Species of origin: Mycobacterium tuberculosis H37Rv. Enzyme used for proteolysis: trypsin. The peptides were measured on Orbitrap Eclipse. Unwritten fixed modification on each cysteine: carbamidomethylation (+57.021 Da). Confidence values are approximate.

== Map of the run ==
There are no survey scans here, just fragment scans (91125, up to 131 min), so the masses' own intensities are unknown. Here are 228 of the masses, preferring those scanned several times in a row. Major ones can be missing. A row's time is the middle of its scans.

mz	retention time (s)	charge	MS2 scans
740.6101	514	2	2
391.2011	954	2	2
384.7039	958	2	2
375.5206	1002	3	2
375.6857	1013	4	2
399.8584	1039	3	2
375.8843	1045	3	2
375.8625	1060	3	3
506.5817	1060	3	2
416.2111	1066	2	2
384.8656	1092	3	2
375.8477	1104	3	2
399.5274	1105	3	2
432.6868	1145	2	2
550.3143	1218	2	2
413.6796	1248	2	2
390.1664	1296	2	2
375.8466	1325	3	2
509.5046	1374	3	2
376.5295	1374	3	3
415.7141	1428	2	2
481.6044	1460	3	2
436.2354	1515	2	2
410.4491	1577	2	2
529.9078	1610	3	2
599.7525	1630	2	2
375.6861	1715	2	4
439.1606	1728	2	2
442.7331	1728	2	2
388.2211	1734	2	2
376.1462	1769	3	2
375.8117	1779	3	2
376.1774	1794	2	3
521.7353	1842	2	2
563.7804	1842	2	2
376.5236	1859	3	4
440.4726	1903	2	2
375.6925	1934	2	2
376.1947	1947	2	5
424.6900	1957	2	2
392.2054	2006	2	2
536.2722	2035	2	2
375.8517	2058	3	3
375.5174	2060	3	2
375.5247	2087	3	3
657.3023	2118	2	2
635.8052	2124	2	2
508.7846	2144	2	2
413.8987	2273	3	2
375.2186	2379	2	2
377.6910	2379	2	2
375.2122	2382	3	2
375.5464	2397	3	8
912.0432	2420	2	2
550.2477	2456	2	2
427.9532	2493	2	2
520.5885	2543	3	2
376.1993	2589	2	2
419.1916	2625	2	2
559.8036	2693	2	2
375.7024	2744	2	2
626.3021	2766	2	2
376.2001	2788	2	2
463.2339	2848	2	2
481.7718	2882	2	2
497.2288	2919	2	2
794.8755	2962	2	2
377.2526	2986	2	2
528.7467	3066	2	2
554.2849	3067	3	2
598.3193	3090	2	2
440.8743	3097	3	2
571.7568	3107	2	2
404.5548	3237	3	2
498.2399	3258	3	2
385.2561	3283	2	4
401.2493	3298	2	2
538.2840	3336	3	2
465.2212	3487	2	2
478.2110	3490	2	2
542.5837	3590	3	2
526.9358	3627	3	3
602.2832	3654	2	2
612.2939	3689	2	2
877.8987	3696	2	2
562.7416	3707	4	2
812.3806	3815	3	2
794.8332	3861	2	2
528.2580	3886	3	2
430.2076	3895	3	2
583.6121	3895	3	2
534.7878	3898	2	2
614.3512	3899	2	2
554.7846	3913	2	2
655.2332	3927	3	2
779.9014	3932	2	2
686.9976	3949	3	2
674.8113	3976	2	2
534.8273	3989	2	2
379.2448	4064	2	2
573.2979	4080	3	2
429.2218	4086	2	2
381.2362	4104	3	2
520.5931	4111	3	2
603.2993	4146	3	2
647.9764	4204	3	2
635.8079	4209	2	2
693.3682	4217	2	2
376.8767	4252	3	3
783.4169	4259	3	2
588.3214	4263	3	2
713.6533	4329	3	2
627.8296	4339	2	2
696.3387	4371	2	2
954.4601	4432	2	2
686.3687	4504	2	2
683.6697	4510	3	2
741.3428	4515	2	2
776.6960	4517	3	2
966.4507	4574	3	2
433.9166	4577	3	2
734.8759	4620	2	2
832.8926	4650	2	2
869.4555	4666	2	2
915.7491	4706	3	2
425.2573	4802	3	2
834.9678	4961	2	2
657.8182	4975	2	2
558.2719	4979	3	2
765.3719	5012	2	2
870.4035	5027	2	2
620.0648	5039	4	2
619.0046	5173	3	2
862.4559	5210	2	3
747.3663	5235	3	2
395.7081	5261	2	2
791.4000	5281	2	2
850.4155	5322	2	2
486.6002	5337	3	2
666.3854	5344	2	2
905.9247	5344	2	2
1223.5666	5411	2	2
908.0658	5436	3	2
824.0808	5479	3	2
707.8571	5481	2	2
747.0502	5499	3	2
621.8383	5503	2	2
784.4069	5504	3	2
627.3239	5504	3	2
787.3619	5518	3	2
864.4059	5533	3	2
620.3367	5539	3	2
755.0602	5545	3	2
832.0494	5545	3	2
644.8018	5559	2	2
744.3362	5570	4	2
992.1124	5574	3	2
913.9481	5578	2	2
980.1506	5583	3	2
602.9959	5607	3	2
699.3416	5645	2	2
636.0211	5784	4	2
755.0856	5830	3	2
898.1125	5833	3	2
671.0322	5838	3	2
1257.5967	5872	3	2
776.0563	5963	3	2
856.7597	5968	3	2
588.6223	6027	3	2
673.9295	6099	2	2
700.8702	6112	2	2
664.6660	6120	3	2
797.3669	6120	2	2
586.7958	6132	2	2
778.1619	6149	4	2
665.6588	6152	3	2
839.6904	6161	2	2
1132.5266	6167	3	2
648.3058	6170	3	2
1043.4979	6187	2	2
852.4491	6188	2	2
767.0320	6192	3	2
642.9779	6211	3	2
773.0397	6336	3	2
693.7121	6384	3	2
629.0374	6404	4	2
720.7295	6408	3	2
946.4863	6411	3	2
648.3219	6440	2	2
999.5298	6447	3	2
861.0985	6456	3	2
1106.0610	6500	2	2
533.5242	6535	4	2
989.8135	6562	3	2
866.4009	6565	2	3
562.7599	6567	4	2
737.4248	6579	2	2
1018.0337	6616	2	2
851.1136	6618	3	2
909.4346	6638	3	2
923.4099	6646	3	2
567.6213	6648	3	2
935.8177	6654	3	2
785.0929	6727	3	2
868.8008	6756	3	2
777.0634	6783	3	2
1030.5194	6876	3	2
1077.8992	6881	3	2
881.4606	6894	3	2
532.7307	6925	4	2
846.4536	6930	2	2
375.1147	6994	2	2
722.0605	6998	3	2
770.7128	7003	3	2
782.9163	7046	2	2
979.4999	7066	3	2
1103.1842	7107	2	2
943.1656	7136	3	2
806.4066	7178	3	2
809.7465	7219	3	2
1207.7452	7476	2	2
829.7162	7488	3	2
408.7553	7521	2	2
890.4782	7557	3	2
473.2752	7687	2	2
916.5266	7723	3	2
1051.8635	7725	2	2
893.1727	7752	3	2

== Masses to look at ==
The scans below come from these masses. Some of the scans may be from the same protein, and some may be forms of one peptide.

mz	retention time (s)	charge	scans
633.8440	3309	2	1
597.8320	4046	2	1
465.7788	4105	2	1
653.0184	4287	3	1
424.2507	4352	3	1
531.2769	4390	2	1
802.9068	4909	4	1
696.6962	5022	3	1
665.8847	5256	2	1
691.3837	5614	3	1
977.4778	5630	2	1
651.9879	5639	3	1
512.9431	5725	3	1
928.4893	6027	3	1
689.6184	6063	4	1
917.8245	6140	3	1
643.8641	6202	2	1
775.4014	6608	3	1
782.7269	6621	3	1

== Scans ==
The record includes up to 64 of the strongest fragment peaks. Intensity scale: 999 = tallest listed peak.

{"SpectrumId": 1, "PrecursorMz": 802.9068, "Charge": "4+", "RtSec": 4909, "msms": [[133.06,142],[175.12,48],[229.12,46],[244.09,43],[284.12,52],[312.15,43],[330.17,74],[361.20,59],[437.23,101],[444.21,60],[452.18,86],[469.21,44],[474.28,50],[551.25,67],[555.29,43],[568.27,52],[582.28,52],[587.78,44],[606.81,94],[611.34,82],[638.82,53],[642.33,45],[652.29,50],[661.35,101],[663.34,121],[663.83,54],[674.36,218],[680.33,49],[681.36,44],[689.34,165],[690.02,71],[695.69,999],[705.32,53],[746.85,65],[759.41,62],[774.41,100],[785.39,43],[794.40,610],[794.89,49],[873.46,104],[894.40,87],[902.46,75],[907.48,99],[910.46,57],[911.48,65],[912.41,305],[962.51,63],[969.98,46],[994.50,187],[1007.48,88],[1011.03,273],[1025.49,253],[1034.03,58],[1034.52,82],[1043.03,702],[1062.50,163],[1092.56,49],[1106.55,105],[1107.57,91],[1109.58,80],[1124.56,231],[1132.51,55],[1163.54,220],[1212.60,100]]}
Interpretation: QGPGEVTAGDIVPPAGVTVHNPGM[+15.9949]HIATLNDK, 90%
Source protein: DNA-directed RNA polymerase subunit alpha (rpoA, P9WGZ1)
Ion assignments: 661.35 -> y6, 1212.60 -> y11, 606.81 -> y11²⁺, 663.83 -> y12²⁺, 910.46 -> y17²⁺, 994.50 -> y19²⁺, 663.34 -> y19³⁺, 1043.03 -> y20²⁺, 695.69 -> y20³⁺, 1092.56 -> y21²⁺, 469.21 -> b5, 568.27 -> b6, 912.41 -> b10, 1025.49 -> b11, 1124.56 -> b12, 962.51 -> y19-CH4SO²⁺, 1011.03 -> y20-CH4SO²⁺, 1034.03 -> y20-H2O²⁺, 1034.52 -> y20-NH3²⁺, 452.18 -> b5-NH3, 551.25 -> b6-NH3, 652.29 -> b7-NH3, 894.40 -> b10-H2O, 1007.48 -> b11-H2O, 1106.55 -> b12-H2O, 244.09 -> internal-AGD, 284.12 -> internal-PGE, 444.21 -> internal-TLND
Probably mixed in: IDTLTCQYHLWR/2 at m/z 803.40, with 175.12 -> y1, 229.12 -> b2, 330.17 -> b3, 361.20 -> y2, 474.28 -> y3, 611.34 -> y4, 902.46 -> y6, 1062.50 -> y7, 1132.51 -> b9, 1163.54 -> y8

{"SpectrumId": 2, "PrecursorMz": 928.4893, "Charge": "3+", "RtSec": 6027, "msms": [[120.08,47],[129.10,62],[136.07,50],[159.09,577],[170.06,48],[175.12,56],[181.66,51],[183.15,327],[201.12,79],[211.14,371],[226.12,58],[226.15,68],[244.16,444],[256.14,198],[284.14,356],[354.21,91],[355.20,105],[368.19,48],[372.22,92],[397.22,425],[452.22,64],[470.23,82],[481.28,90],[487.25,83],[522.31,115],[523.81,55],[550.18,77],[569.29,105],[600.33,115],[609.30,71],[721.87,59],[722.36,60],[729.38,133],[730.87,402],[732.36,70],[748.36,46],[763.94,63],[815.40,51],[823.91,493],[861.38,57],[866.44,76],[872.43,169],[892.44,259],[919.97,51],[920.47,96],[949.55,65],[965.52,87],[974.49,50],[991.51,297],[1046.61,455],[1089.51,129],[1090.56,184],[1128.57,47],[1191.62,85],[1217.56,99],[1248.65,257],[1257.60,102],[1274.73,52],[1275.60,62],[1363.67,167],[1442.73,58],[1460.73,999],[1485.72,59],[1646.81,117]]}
Interpretation: TW[+31.9898]DDPQIAALNPGVNLPGTAVVPLHR, 30%; another sequence or form, 70%
Source protein: Phosphate-binding protein PstS 1 (pstS1, P9WGU1), if the peptide is right
Ion assignments: 175.12 -> y1, 522.31 -> y4, 949.55 -> y9, 1046.61 -> y10, 523.81 -> y10²⁺, 763.94 -> y15²⁺, 550.18 -> b4, 159.09 -> immonium W

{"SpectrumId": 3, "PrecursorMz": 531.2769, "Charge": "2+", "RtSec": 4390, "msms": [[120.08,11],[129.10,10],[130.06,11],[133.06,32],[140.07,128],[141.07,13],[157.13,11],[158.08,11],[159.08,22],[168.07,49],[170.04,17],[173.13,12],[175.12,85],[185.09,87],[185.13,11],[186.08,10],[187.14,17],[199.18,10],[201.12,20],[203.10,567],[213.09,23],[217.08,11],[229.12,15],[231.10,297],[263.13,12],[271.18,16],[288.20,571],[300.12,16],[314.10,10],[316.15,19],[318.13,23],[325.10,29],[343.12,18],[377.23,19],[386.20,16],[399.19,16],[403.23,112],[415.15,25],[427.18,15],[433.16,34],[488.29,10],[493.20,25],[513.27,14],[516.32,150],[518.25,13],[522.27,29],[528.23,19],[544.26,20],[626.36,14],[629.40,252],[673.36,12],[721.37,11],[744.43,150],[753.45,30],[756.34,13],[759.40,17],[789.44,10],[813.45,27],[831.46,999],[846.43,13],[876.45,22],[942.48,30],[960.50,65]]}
Interpretation: TESDLLDIR, 99%
Source protein: DNA-directed RNA polymerase subunit alpha (rpoA, P9WGZ1)
Ion assignments: 175.12 -> y1, 288.20 -> y2, 403.23 -> y3, 516.32 -> y4, 629.40 -> y5, 744.43 -> y6, 831.46 -> y7, 960.50 -> y8, 231.10 -> b2, 318.13 -> b3, 433.16 -> b4, 271.18 -> y2-NH3, 386.20 -> y3-NH3, 813.45 -> y7-H2O, 942.48 -> y8-H2O, 213.09 -> b2-H2O, 300.12 -> b3-H2O, 415.15 -> b4-H2O, 528.23 -> b5-H2O, 756.34 -> b7-H2O, 203.10 -> a2, 522.27 -> prec-H2O²⁺, 201.12 -> internal-DL-CO, 217.08 -> internal-ES, 229.12 -> internal-DL, 316.15 -> internal-SDL

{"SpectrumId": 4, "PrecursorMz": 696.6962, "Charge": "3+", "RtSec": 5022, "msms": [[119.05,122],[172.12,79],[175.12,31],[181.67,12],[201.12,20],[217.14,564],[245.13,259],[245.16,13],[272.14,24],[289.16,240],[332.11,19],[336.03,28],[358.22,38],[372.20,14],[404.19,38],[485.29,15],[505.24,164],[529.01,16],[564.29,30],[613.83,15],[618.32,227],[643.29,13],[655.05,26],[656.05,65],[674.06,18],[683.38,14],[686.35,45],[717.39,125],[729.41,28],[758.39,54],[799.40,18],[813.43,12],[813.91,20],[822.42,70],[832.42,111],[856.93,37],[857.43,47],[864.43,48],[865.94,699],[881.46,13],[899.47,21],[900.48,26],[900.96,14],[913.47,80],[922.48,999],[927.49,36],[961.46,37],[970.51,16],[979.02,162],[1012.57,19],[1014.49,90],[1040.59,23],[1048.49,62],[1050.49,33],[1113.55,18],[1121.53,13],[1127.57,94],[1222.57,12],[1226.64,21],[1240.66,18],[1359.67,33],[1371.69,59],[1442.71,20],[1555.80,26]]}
Interpretation: MLISQRPTLSEDVLTDNR, 99%
Source protein: DNA-directed RNA polymerase subunit alpha (rpoA, P9WGZ1)
Ion assignments: 175.12 -> y1, 289.16 -> y2, 404.19 -> y3, 505.24 -> y4, 618.32 -> y5, 717.39 -> y6, 832.42 -> y7, 961.46 -> y8, 1048.49 -> y9, 1359.67 -> y12, 758.39 -> y13²⁺, 822.42 -> y14²⁺, 865.94 -> y15²⁺, 922.48 -> y16²⁺, 979.02 -> y17²⁺, 245.13 -> b2, 358.22 -> b3, 729.41 -> b6, 1040.59 -> b9, 1371.69 -> b12, 686.35 -> b12²⁺, 272.14 -> y2-NH3, 813.91 -> y14-NH3²⁺, 856.93 -> y15-H2O²⁺, 857.43 -> y15-NH3²⁺, 913.47 -> y16-H2O²⁺, 970.51 -> y17-NH3²⁺, 217.14 -> a2, 201.12 -> internal-IS, 332.11 -> internal-SED, 372.20 -> internal-SQR

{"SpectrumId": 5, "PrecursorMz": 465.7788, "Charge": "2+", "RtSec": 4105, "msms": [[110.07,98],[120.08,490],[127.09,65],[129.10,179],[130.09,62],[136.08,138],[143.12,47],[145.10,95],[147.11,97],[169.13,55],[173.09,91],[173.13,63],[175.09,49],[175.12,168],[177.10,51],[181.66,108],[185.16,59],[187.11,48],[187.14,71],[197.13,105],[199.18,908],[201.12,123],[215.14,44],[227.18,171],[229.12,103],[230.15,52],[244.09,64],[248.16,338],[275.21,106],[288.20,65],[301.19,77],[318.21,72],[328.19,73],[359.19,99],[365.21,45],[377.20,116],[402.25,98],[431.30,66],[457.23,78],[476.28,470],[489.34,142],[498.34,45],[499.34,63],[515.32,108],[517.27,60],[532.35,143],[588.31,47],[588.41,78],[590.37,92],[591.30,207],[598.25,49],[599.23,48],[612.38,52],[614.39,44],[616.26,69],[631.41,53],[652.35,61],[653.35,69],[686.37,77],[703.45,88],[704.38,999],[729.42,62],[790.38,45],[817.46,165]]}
Interpretation: LILDVETK, 99%
Source protein: DNA-directed RNA polymerase subunit alpha (rpoA, P9WGZ1)
Ion assignments: 147.11 -> y1, 248.16 -> y2, 377.20 -> y3, 591.30 -> y5, 704.38 -> y6, 817.46 -> y7, 227.18 -> b2, 129.10 -> y1-H2O, 130.09 -> y1-NH3, 230.15 -> y2-H2O, 359.19 -> y3-H2O, 686.37 -> y6-H2O, 199.18 -> a2, 201.12 -> internal-LD-CO, 229.12 -> internal-LD, 328.19 -> internal-LDV, 457.23 -> internal-LDVE

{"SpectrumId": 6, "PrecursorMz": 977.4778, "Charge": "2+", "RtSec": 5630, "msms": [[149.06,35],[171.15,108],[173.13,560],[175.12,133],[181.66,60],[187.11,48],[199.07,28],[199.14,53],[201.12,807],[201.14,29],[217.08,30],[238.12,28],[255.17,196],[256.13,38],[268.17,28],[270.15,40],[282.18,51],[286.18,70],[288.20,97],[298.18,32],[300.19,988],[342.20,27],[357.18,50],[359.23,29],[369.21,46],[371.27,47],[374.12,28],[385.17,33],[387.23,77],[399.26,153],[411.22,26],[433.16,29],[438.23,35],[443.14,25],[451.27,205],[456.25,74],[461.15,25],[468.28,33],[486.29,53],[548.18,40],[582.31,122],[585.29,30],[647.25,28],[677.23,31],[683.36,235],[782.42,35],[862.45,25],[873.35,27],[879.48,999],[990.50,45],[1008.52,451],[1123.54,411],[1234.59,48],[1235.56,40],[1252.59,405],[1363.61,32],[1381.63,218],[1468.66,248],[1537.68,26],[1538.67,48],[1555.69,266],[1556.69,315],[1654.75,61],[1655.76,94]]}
Interpretation: SLVVSSEEDEPVTMYLR, 99%
Source protein: DNA-directed RNA polymerase subunit alpha (rpoA, P9WGZ1)
Ion assignments: 175.12 -> y1, 288.20 -> y2, 451.27 -> y3, 582.31 -> y4, 683.36 -> y5, 782.42 -> y6, 879.48 -> y7, 1008.52 -> y8, 1123.54 -> y9, 1252.59 -> y10, 1381.63 -> y11, 1468.66 -> y12, 1555.69 -> y13, 1654.75 -> y14, 201.12 -> b2, 300.19 -> b3, 399.26 -> b4, 486.29 -> b5, 862.45 -> y7-NH3, 990.50 -> y8-H2O, 1234.59 -> y10-H2O, 1235.56 -> y10-NH3, 1363.61 -> y11-H2O, 1537.68 -> y13-H2O, 1538.67 -> y13-NH3, 282.18 -> b3-H2O, 468.28 -> b5-H2O, 173.13 -> a2, 371.27 -> a4, 171.15 -> internal-VV-CO, 187.11 -> internal-VS, 199.07 -> internal-SE-H2O, 199.14 -> internal-VV, 217.08 -> internal-SE, 268.17 -> internal-VVS-H2O, 286.18 -> internal-VVS, 298.18 -> internal-PVT, 374.12 -> internal-EED, 433.16 -> internal-SSEE, 461.15 -> internal-SEED, 1556.69 -> y13 isotope, 1655.76 -> y14 isotope

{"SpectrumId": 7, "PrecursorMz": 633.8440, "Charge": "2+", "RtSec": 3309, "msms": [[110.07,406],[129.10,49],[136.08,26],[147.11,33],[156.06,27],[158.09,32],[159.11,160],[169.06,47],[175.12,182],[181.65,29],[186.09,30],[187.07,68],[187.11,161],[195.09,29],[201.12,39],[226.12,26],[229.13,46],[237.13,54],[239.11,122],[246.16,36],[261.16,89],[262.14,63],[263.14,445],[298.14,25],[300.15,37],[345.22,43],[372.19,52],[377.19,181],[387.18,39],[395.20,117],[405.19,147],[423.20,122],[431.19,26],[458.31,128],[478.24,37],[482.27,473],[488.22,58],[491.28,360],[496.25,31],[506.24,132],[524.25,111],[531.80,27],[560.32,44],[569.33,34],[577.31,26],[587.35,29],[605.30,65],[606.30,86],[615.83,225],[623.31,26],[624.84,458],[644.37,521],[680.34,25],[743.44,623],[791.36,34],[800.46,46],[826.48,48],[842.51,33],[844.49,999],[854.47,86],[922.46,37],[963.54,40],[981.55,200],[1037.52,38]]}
Interpretation: EGVHTVGELVAR, 99%
Source protein: DNA-directed RNA polymerase subunit alpha (rpoA, P9WGZ1)
Ion assignments: 175.12 -> y1, 246.16 -> y2, 345.22 -> y3, 458.31 -> y4, 587.35 -> y5, 644.37 -> y6, 743.44 -> y7, 844.49 -> y8, 981.55 -> y9, 491.28 -> y9²⁺, 569.33 -> y11²⁺, 187.07 -> b2, 423.20 -> b4, 524.25 -> b5, 623.31 -> b6, 680.34 -> b7, 405.19 -> b8²⁺, 922.46 -> b9, 158.09 -> y1-NH3, 229.13 -> y2-NH3, 826.48 -> y8-H2O, 963.54 -> y9-H2O, 482.27 -> y9-H2O²⁺, 531.80 -> y10-H2O²⁺, 560.32 -> y11-H2O²⁺, 169.06 -> b2-H2O, 506.24 -> b5-H2O, 605.30 -> b6-H2O, 791.36 -> b8-H2O, 395.20 -> a4, 496.25 -> a5, 624.84 -> prec-H2O²⁺, 201.12 -> internal-TV, 237.13 -> internal-VH, 239.11 -> internal-HT, 300.15 -> internal-GEL, 110.07 -> immonium H

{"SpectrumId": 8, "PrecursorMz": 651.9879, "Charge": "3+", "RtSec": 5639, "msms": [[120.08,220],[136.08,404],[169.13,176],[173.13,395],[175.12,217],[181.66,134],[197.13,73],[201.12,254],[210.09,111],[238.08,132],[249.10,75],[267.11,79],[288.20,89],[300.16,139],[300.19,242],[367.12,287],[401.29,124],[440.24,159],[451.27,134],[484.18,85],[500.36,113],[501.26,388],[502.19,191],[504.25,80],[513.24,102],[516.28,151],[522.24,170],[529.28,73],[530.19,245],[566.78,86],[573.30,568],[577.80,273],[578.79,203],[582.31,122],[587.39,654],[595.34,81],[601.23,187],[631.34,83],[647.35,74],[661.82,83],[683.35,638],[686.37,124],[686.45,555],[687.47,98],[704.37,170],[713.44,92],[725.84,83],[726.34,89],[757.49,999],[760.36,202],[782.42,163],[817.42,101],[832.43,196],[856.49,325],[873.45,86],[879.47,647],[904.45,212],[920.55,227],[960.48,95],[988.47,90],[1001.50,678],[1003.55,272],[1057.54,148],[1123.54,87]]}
The same neutral mass as scan 6, in a different charge state and at about the same time. Shared peaks include that scan's y1, y2, y3, y4, y5, y6, y7 and y9.
Interpretation: SLVVSSEEDEPVTMYLR, 99%
Source protein: DNA-directed RNA polymerase subunit alpha (rpoA, P9WGZ1)
Ion assignments: 175.12 -> y1, 288.20 -> y2, 451.27 -> y3, 582.31 -> y4, 683.35 -> y5, 782.42 -> y6, 879.47 -> y7, 440.24 -> y7²⁺, 1123.54 -> y9, 201.12 -> b2, 300.19 -> b3, 173.13 -> a2, 136.08 -> immonium Y
Probably mixed in: GEIFGLLGPSGAGK/2 at m/z 651.86, with 300.16 -> b3, 504.25 -> b5, 516.28 -> y6, 573.30 -> y7, 856.49 -> y10, 1003.55 -> y11

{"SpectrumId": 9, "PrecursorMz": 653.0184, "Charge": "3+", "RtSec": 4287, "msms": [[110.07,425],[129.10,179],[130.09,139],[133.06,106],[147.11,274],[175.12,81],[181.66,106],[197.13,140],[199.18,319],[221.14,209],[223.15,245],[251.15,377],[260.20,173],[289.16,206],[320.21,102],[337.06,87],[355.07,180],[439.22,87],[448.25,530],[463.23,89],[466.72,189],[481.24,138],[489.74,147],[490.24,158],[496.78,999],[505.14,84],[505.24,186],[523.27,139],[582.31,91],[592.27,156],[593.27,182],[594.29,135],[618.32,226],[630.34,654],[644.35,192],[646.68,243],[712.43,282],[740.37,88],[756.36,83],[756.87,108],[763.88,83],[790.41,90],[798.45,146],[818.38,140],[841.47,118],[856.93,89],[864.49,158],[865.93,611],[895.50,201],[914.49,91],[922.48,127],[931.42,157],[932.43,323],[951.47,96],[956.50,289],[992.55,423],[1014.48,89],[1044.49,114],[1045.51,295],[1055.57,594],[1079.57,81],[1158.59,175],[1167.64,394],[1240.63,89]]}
Relative to scan 4, this peptide measures about 131.03 Da lighter. The peaks in common include scan 4's y1, y2, y4, y5, y15²⁺ and y16²⁺.
Interpretation: LISQRPTLSEDVLTDNR, 99%
Source protein: DNA-directed RNA polymerase subunit alpha (rpoA, P9WGZ1)
Ion assignments: 175.12 -> y1, 289.16 -> y2, 505.24 -> y4, 618.32 -> y5, 481.24 -> y8²⁺, 865.93 -> y15²⁺, 922.48 -> y16²⁺, 856.93 -> y15-H2O²⁺, 199.18 -> a2

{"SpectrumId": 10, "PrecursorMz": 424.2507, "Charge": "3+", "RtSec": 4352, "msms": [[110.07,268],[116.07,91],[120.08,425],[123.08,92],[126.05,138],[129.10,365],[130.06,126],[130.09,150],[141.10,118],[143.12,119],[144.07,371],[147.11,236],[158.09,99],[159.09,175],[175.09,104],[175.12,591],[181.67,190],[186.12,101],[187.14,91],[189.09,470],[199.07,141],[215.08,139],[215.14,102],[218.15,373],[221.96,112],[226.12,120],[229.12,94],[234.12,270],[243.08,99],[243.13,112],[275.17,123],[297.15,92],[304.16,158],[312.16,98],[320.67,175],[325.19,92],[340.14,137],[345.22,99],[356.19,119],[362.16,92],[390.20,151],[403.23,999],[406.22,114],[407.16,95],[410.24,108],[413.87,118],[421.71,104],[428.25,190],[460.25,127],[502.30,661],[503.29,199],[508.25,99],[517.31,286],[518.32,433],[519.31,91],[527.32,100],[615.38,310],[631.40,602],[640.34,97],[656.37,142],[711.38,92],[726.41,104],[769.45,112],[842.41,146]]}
Interpretation: GKLEVELVVER, 99%
Source protein: DNA-directed RNA polymerase subunit alpha (rpoA, P9WGZ1)
Ion assignments: 175.12 -> y1, 304.16 -> y2, 403.23 -> y3, 502.30 -> y4, 615.38 -> y5, 186.12 -> b2, 428.25 -> b4, 527.32 -> b5, 656.37 -> b6, 769.45 -> b7, 158.09 -> y1-NH3, 726.41 -> y6-H2O, 141.10 -> b3-H2O²⁺, 410.24 -> b4-H2O
Probably mixed in: NFGIMAHIDAGK/3 at m/z 425.22, with 147.11 -> y1, 275.17 -> y3, 390.20 -> y4, 640.34 -> y6, 711.38 -> y7

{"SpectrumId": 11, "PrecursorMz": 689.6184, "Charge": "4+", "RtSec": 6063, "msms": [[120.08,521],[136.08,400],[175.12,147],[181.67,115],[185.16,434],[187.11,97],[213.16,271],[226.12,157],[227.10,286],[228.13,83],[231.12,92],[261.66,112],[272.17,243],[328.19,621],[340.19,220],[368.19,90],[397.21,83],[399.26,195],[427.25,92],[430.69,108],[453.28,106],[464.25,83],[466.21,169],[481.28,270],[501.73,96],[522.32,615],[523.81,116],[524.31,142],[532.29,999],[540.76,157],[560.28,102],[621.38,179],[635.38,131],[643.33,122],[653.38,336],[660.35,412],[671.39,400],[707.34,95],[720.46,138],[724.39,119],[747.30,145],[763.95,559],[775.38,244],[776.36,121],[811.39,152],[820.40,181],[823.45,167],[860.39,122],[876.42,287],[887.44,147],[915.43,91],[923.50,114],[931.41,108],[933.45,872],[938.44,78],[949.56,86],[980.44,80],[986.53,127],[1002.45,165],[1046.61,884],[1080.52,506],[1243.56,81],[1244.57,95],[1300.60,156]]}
Interpretation: TW[+3.9949]DDPQIAALNPGVNLPGTAVVPLHR, 35%; another sequence or form, 65%
Source protein: Phosphate-binding protein PstS 1 (pstS1, P9WGU1), if the peptide is right
Ion assignments: 175.12 -> y1, 522.32 -> y4, 261.66 -> y4²⁺, 621.38 -> y5, 720.46 -> y6, 949.56 -> y9, 1046.61 -> y10, 523.81 -> y10²⁺, 763.95 -> y15²⁺, 747.30 -> b6, 860.39 -> b7, 931.41 -> b8, 1002.45 -> b9, 368.19 -> internal-NPGV, 481.28 -> internal-PQIAA, 524.31 -> y10²⁺ isotope

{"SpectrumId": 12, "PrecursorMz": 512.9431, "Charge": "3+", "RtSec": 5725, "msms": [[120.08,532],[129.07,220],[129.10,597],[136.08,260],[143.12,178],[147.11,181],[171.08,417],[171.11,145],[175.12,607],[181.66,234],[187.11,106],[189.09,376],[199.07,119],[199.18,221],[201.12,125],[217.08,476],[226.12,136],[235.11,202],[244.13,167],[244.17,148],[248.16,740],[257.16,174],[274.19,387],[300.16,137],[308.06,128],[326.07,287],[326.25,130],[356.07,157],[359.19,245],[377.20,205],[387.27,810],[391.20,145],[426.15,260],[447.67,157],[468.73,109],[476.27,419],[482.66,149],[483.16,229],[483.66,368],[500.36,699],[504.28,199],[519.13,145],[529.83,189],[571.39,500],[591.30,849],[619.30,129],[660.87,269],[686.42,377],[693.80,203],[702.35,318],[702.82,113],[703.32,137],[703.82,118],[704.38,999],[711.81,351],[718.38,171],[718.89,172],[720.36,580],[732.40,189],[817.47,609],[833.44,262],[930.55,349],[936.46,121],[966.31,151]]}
Compared with scan 5, the neutral mass is about 606.26 Da heavier. Shared peaks include scan 5's y1, y2, y3, y5, y6 and y7. Moved by the same mass: that scan's b2 to 833.44 (b7 here).
Interpretation: TDFDKLILDVETK, 99%
Source protein: DNA-directed RNA polymerase subunit alpha (rpoA, P9WGZ1)
Ion assignments: 147.11 -> y1, 248.16 -> y2, 377.20 -> y3, 476.27 -> y4, 591.30 -> y5, 704.38 -> y6, 817.47 -> y7, 930.55 -> y8, 529.83 -> y9²⁺, 660.87 -> y11²⁺, 718.38 -> y12²⁺, 217.08 -> b2, 720.36 -> b6, 833.44 -> b7, 129.10 -> y1-H2O, 359.19 -> y3-H2O, 199.07 -> b2-H2O, 702.35 -> b6-H2O, 703.32 -> b6-NH3, 189.09 -> a2, 244.13 -> internal-DK, 391.20 -> internal-FDK, 504.28 -> internal-FDKL, 120.08 -> immonium F, 718.89 -> y12²⁺ isotope

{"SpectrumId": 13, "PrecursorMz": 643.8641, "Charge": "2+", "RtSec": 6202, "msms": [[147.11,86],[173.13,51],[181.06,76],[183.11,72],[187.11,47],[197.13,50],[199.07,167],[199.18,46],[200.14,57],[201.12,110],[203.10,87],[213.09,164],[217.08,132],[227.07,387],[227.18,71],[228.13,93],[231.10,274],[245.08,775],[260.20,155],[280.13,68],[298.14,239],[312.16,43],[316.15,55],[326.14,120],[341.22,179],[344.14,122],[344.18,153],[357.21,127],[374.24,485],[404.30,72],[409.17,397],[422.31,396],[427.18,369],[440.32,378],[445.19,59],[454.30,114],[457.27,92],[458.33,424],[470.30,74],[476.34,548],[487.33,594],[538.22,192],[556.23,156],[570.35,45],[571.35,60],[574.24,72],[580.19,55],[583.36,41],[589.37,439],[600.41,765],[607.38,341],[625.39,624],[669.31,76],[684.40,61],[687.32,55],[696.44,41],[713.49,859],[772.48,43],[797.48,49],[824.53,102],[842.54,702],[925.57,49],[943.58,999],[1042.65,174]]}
Interpretation: EDVTEIILNLK, 99%
Source protein: DNA-directed RNA polymerase subunit alpha (rpoA, P9WGZ1)
Ion assignments: 147.11 -> y1, 260.20 -> y2, 374.24 -> y3, 487.33 -> y4, 600.41 -> y5, 713.49 -> y6, 842.54 -> y7, 943.58 -> y8, 1042.65 -> y9, 245.08 -> b2, 344.14 -> b3, 445.19 -> b4, 574.24 -> b5, 687.32 -> b6, 357.21 -> y3-NH3, 470.30 -> y4-NH3, 824.53 -> y7-H2O, 925.57 -> y8-H2O, 227.07 -> b2-H2O, 326.14 -> b3-H2O, 427.18 -> b4-H2O, 556.23 -> b5-H2O, 669.31 -> b6-H2O, 217.08 -> a2, 316.15 -> a3, 173.13 -> internal-VT-CO, 183.11 -> internal-VT-H2O, 199.18 -> internal-II-CO, 200.14 -> internal-LN-CO, 201.12 -> internal-VT, 203.10 -> internal-TE-CO, 213.09 -> internal-TE-H2O, 227.18 -> internal-II, 228.13 -> internal-LN, 231.10 -> internal-TE, 341.22 -> internal-ILN, 344.18 -> internal-TEI, 454.30 -> internal-IILN, 457.27 -> internal-TEII

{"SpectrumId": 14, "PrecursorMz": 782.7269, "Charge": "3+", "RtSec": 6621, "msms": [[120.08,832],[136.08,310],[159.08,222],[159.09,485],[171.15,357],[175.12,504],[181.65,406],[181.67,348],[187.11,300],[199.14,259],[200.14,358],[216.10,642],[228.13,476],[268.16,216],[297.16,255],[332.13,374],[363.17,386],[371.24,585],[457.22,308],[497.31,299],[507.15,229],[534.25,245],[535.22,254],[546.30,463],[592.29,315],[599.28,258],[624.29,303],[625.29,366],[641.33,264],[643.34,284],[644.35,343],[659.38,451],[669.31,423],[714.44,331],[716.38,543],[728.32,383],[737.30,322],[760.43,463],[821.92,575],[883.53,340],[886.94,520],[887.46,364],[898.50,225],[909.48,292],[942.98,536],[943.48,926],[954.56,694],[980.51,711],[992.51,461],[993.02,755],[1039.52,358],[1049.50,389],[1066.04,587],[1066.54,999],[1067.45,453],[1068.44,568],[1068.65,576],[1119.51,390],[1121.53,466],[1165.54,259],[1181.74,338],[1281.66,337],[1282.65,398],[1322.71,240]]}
Interpretation: SQFVIEPLEPGFGYTLGNSLR and a sodium ion in place of a proton (+21.982 Da), position not fixed by the fragments, 90%
Source protein: DNA-directed RNA polymerase subunit alpha (rpoA, P9WGZ1)
Ion assignments: 175.12 -> y1, 546.30 -> y5, 659.38 -> y6, 760.43 -> y7, 980.51 -> y9, 1281.66 -> y12, 641.33 -> y12²⁺, 821.92 -> y15²⁺, 942.98 -> y17²⁺, 992.51 -> y18²⁺, 1066.04 -> y19²⁺, 216.10 -> b2, 363.17 -> b3, 120.08 -> immonium F, 136.08 -> immonium Y, 943.48 -> y17²⁺ isotope, 993.02 -> y18²⁺ isotope, 1066.54 -> y19²⁺ isotope, 1282.65 -> y12 isotope

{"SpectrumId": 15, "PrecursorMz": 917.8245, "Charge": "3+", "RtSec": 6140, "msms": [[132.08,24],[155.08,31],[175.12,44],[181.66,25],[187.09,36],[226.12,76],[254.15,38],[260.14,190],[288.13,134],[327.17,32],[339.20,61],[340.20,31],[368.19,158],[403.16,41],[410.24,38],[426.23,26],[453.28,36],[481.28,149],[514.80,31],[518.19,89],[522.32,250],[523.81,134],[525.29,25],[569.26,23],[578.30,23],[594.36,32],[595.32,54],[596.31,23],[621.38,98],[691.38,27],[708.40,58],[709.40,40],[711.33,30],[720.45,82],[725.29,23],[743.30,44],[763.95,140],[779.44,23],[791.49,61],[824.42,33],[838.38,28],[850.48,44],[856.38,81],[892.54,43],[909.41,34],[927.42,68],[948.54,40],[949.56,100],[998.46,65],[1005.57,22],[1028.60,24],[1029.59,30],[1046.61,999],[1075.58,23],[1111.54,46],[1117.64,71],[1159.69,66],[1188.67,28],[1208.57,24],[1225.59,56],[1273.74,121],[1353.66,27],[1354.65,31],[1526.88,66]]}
Interpretation: TWDDPQIAALNPGVNLPGTAVVPLHR, 99%
Source protein: Phosphate-binding protein PstS 1 (pstS1, P9WGU1)
Ion assignments: 175.12 -> y1, 522.32 -> y4, 621.38 -> y5, 720.45 -> y6, 791.49 -> y7, 892.54 -> y8, 949.56 -> y9, 1046.61 -> y10, 523.81 -> y10²⁺, 1159.69 -> y11, 1273.74 -> y12, 1526.88 -> y15, 763.95 -> y15²⁺, 948.54 -> y19²⁺, 1117.64 -> y22²⁺, 288.13 -> b2, 403.16 -> b3, 518.19 -> b4, 743.30 -> b6, 856.38 -> b7, 927.42 -> b8, 998.46 -> b9, 1111.54 -> b10, 1225.59 -> b11, 1028.60 -> y10-H2O, 1029.59 -> y10-NH3, 514.80 -> y10-H2O²⁺, 725.29 -> b6-H2O, 838.38 -> b7-H2O, 909.41 -> b8-H2O, 260.14 -> a2, 155.08 -> internal-PG, 226.12 -> internal-PQ, 254.15 -> internal-PGV, 327.17 -> internal-PGTA, 339.20 -> internal-PQI, 368.19 -> internal-NPGV, 410.24 -> internal-PQIA, 426.23 -> internal-PGTAV, 481.28 -> internal-PQIAA, 594.36 -> internal-PQIAAL

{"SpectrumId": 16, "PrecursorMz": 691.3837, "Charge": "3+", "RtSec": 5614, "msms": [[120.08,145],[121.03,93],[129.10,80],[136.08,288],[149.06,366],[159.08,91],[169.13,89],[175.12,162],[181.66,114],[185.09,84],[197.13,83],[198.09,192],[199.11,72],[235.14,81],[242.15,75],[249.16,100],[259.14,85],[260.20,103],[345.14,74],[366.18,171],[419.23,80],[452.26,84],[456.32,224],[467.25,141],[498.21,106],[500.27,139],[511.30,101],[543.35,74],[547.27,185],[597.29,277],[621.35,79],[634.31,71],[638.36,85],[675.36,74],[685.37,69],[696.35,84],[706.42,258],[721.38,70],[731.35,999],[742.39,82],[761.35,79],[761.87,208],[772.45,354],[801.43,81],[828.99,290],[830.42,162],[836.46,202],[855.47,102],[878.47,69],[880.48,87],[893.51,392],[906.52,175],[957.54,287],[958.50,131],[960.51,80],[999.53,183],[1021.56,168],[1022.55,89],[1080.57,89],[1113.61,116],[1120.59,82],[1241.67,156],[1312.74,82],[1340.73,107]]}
Interpretation: ASGAEIGRIPVDSIYSPVLK, 99%
Source protein: DNA-directed RNA polymerase subunit alpha (rpoA, P9WGZ1)
Ion assignments: 260.20 -> y2, 456.32 -> y4, 543.35 -> y5, 706.42 -> y6, 906.52 -> y8, 1021.56 -> y9, 772.45 -> y14²⁺, 828.99 -> y15²⁺, 893.51 -> y16²⁺, 957.54 -> y18²⁺, 159.08 -> b2, 742.39 -> b8, 855.47 -> b9, 129.10 -> y1-H2O, 1312.74 -> y12-H2O, 198.09 -> b3-H2O, 419.23 -> b9-H2O²⁺, 675.36 -> b14-NH3²⁺, 345.14 -> internal-SGAE, 136.08 -> immonium Y

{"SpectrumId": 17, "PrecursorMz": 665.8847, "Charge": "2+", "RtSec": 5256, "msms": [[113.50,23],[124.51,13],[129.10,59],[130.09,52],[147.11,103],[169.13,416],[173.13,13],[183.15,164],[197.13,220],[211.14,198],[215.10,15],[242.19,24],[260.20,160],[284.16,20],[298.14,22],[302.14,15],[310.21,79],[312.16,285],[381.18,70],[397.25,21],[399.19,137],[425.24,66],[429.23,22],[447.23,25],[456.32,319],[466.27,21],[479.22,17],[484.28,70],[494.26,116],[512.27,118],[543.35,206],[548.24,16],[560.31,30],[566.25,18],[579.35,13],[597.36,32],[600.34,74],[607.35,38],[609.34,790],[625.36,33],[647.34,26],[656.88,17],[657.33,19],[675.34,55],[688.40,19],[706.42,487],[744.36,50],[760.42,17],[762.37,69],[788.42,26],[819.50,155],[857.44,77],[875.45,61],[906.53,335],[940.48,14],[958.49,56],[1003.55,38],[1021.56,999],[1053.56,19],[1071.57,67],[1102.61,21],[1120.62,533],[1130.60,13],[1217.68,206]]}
Relative to scan 16, this peptide measures about 741.37 Da lighter. The peaks in common include that scan's y2, y4, y5, y6, y8 and y9.
Interpretation: IPVDSIYSPVLK, 99%
Source protein: DNA-directed RNA polymerase subunit alpha (rpoA, P9WGZ1)
Ion assignments: 147.11 -> y1, 260.20 -> y2, 456.32 -> y4, 543.35 -> y5, 706.42 -> y6, 819.50 -> y7, 906.53 -> y8, 1021.56 -> y9, 1120.62 -> y10, 1217.68 -> y11, 609.34 -> y11²⁺, 211.14 -> b2, 310.21 -> b3, 425.24 -> b4, 512.27 -> b5, 625.36 -> b6, 788.42 -> b7, 875.45 -> b8, 1071.57 -> b10, 129.10 -> y1-H2O, 130.09 -> y1-NH3, 242.19 -> y2-H2O, 688.40 -> y6-H2O, 1003.55 -> y9-H2O, 1102.61 -> y10-H2O, 600.34 -> y11-H2O²⁺, 494.26 -> b5-H2O, 607.35 -> b6-H2O, 857.44 -> b8-H2O, 1053.56 -> b10-H2O, 183.15 -> a2, 397.25 -> a4, 484.28 -> a5, 597.36 -> a6, 760.42 -> a7, 656.88 -> prec-H2O²⁺, 169.13 -> internal-PV-CO, 197.13 -> internal-PV, 215.10 -> internal-VD, 284.16 -> internal-SPV, 302.14 -> internal-VDS, 312.16 -> internal-PVD, 399.19 -> internal-PVDS, 447.23 -> internal-YSPV, 479.22 -> internal-DSIY, 675.34 -> internal-PVDSIY

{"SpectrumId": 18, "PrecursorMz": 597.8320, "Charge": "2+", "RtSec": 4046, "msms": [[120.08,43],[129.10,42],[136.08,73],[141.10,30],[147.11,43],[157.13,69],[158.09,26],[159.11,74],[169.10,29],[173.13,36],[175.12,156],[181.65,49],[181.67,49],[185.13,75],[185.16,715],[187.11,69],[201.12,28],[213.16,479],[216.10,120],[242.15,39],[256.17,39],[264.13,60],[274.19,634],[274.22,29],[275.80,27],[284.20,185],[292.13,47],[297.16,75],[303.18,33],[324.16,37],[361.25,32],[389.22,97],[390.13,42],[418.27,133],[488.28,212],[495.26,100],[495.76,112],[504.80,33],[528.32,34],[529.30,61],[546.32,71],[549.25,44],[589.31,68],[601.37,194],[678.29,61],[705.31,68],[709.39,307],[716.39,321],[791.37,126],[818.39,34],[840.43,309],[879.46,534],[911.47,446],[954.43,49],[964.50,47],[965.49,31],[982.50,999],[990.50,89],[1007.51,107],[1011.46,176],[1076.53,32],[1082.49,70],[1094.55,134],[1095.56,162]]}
Interpretation: VLAAMYQGTIK, 99%
Source protein: Phosphate-binding protein PstS 1 (pstS1, P9WGU1)
Ion assignments: 147.11 -> y1, 361.25 -> y3, 418.27 -> y4, 546.32 -> y5, 709.39 -> y6, 840.43 -> y7, 911.47 -> y8, 982.50 -> y9, 213.16 -> b2, 284.20 -> b3, 129.10 -> y1-H2O, 528.32 -> y5-H2O, 529.30 -> y5-NH3, 964.50 -> y9-H2O, 965.49 -> y9-NH3, 185.16 -> a2, 157.13 -> internal-LA-CO, 185.13 -> internal-LA, 256.17 -> internal-LAA, 264.13 -> internal-YQ-CO, 292.13 -> internal-YQ, 136.08 -> immonium Y
Probably mixed in: VSQYDIVDVR/2 at m/z 597.31, with 175.12 -> y1, 187.11 -> b2, 274.19 -> y2, 389.22 -> y3, 488.28 -> y4, 601.37 -> y5, 716.39 -> y6, 879.46 -> y7, 1007.51 -> y8, 1094.55 -> y9

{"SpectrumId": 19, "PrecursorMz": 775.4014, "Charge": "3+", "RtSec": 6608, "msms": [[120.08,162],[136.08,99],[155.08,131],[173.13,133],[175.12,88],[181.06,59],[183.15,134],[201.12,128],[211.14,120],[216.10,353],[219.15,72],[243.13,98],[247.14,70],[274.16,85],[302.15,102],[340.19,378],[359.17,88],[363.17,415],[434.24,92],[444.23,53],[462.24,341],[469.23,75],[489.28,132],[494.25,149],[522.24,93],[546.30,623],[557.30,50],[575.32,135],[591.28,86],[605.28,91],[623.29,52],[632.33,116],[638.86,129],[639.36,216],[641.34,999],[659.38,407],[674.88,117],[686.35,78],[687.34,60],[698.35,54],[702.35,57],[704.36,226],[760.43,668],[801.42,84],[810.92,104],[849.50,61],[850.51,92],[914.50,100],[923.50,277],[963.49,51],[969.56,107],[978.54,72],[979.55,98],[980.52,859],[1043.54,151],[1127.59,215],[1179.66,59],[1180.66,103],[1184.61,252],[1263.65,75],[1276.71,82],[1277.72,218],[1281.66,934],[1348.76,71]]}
Compared with scan 14, the neutral mass is about 21.98 Da lighter. The peaks in common include that scan's b3, y1, y5, y6, y7, y9, y12 and y12²⁺. Moved by the same mass, divided by the ion's charge: that scan's y15²⁺ to 810.92.
Interpretation: SQFVIEPLEPGFGYTLGNSLR, 99%
Source protein: DNA-directed RNA polymerase subunit alpha (rpoA, P9WGZ1)
Ion assignments: 175.12 -> y1, 489.28 -> y4, 546.30 -> y5, 659.38 -> y6, 760.43 -> y7, 923.50 -> y8, 980.52 -> y9, 1127.59 -> y10, 1184.61 -> y11, 1281.66 -> y12, 641.34 -> y12²⁺, 810.92 -> y15²⁺, 216.10 -> b2, 363.17 -> b3, 462.24 -> b4, 575.32 -> b5, 704.36 -> b6, 801.42 -> b7, 914.50 -> b8, 1043.54 -> b9, 963.49 -> y9-NH3, 1263.65 -> y12-H2O, 632.33 -> y12-H2O²⁺, 444.23 -> b4-H2O, 557.30 -> b5-H2O, 686.35 -> b6-H2O, 434.24 -> a4, 155.08 -> internal-PG, 173.13 -> internal-SL-CO, 183.15 -> internal-PL-CO, 201.12 -> internal-SL, 211.14 -> internal-PL, 219.15 -> internal-FV-CO, 243.13 -> internal-IE, 247.14 -> internal-FV, 302.15 -> internal-PGF, 340.19 -> internal-IEP, 359.17 -> internal-PGFG, 469.23 -> internal-EPLE, 522.24 -> internal-PGFGY, 120.08 -> immonium F, 136.08 -> immonium Y

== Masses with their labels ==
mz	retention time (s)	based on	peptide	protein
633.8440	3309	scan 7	EGVHTVGELVAR	rpoA
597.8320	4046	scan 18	VLAAMYQGTIK	pstS1
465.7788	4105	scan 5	LILDVETK	rpoA
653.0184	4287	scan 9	LISQRPTLSEDVLTDNR	rpoA
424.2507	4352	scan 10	GKLEVELVVER	rpoA
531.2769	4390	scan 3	TESDLLDIR	rpoA
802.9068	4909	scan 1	QGPGEVTAGDIVPPAGVTVHNPGM[+15.9949]HIATLNDK	rpoA
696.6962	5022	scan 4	MLISQRPTLSEDVLTDNR	rpoA
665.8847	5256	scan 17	IPVDSIYSPVLK	rpoA
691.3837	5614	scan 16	ASGAEIGRIPVDSIYSPVLK	rpoA
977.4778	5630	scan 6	SLVVSSEEDEPVTMYLR	rpoA
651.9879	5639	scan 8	SLVVSSEEDEPVTMYLR	rpoA
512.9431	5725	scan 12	TDFDKLILDVETK	rpoA
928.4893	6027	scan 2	TW[+31.9898]DDPQIAALNPGVNLPGTAVVPLHR (only a guess)	pstS1, if the peptide is right
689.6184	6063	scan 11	TW[+3.9949]DDPQIAALNPGVNLPGTAVVPLHR (only a guess)	pstS1, if the peptide is right
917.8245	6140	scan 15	TWDDPQIAALNPGVNLPGTAVVPLHR	pstS1
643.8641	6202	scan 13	EDVTEIILNLK	rpoA
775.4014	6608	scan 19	SQFVIEPLEPGFGYTLGNSLR	rpoA
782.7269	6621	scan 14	SQFVIEPLEPGFGYTLGNSLR, carrying a sodium ion in place of a proton (+21.982 Da) at an undetermined site	rpoA

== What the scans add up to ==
- Scans 1, 3, 4, 5, 6, 7, 8, 9, 10, 12, 13, 14, 16, 17 and 19: 13 peptides of DNA-directed RNA polymerase subunit alpha (rpoA, P9WGZ1). These scans cover residues 1-39, 71-98, 100-142, 154-173, 187-199 and 267-287 of its 347 residues.
- Scans 15 and 18: 2 peptides of Phosphate-binding protein PstS 1 (pstS1, P9WGU1). These scans cover residues 149-185 of its 374 residues. Scans 2 and 11 may belong here too.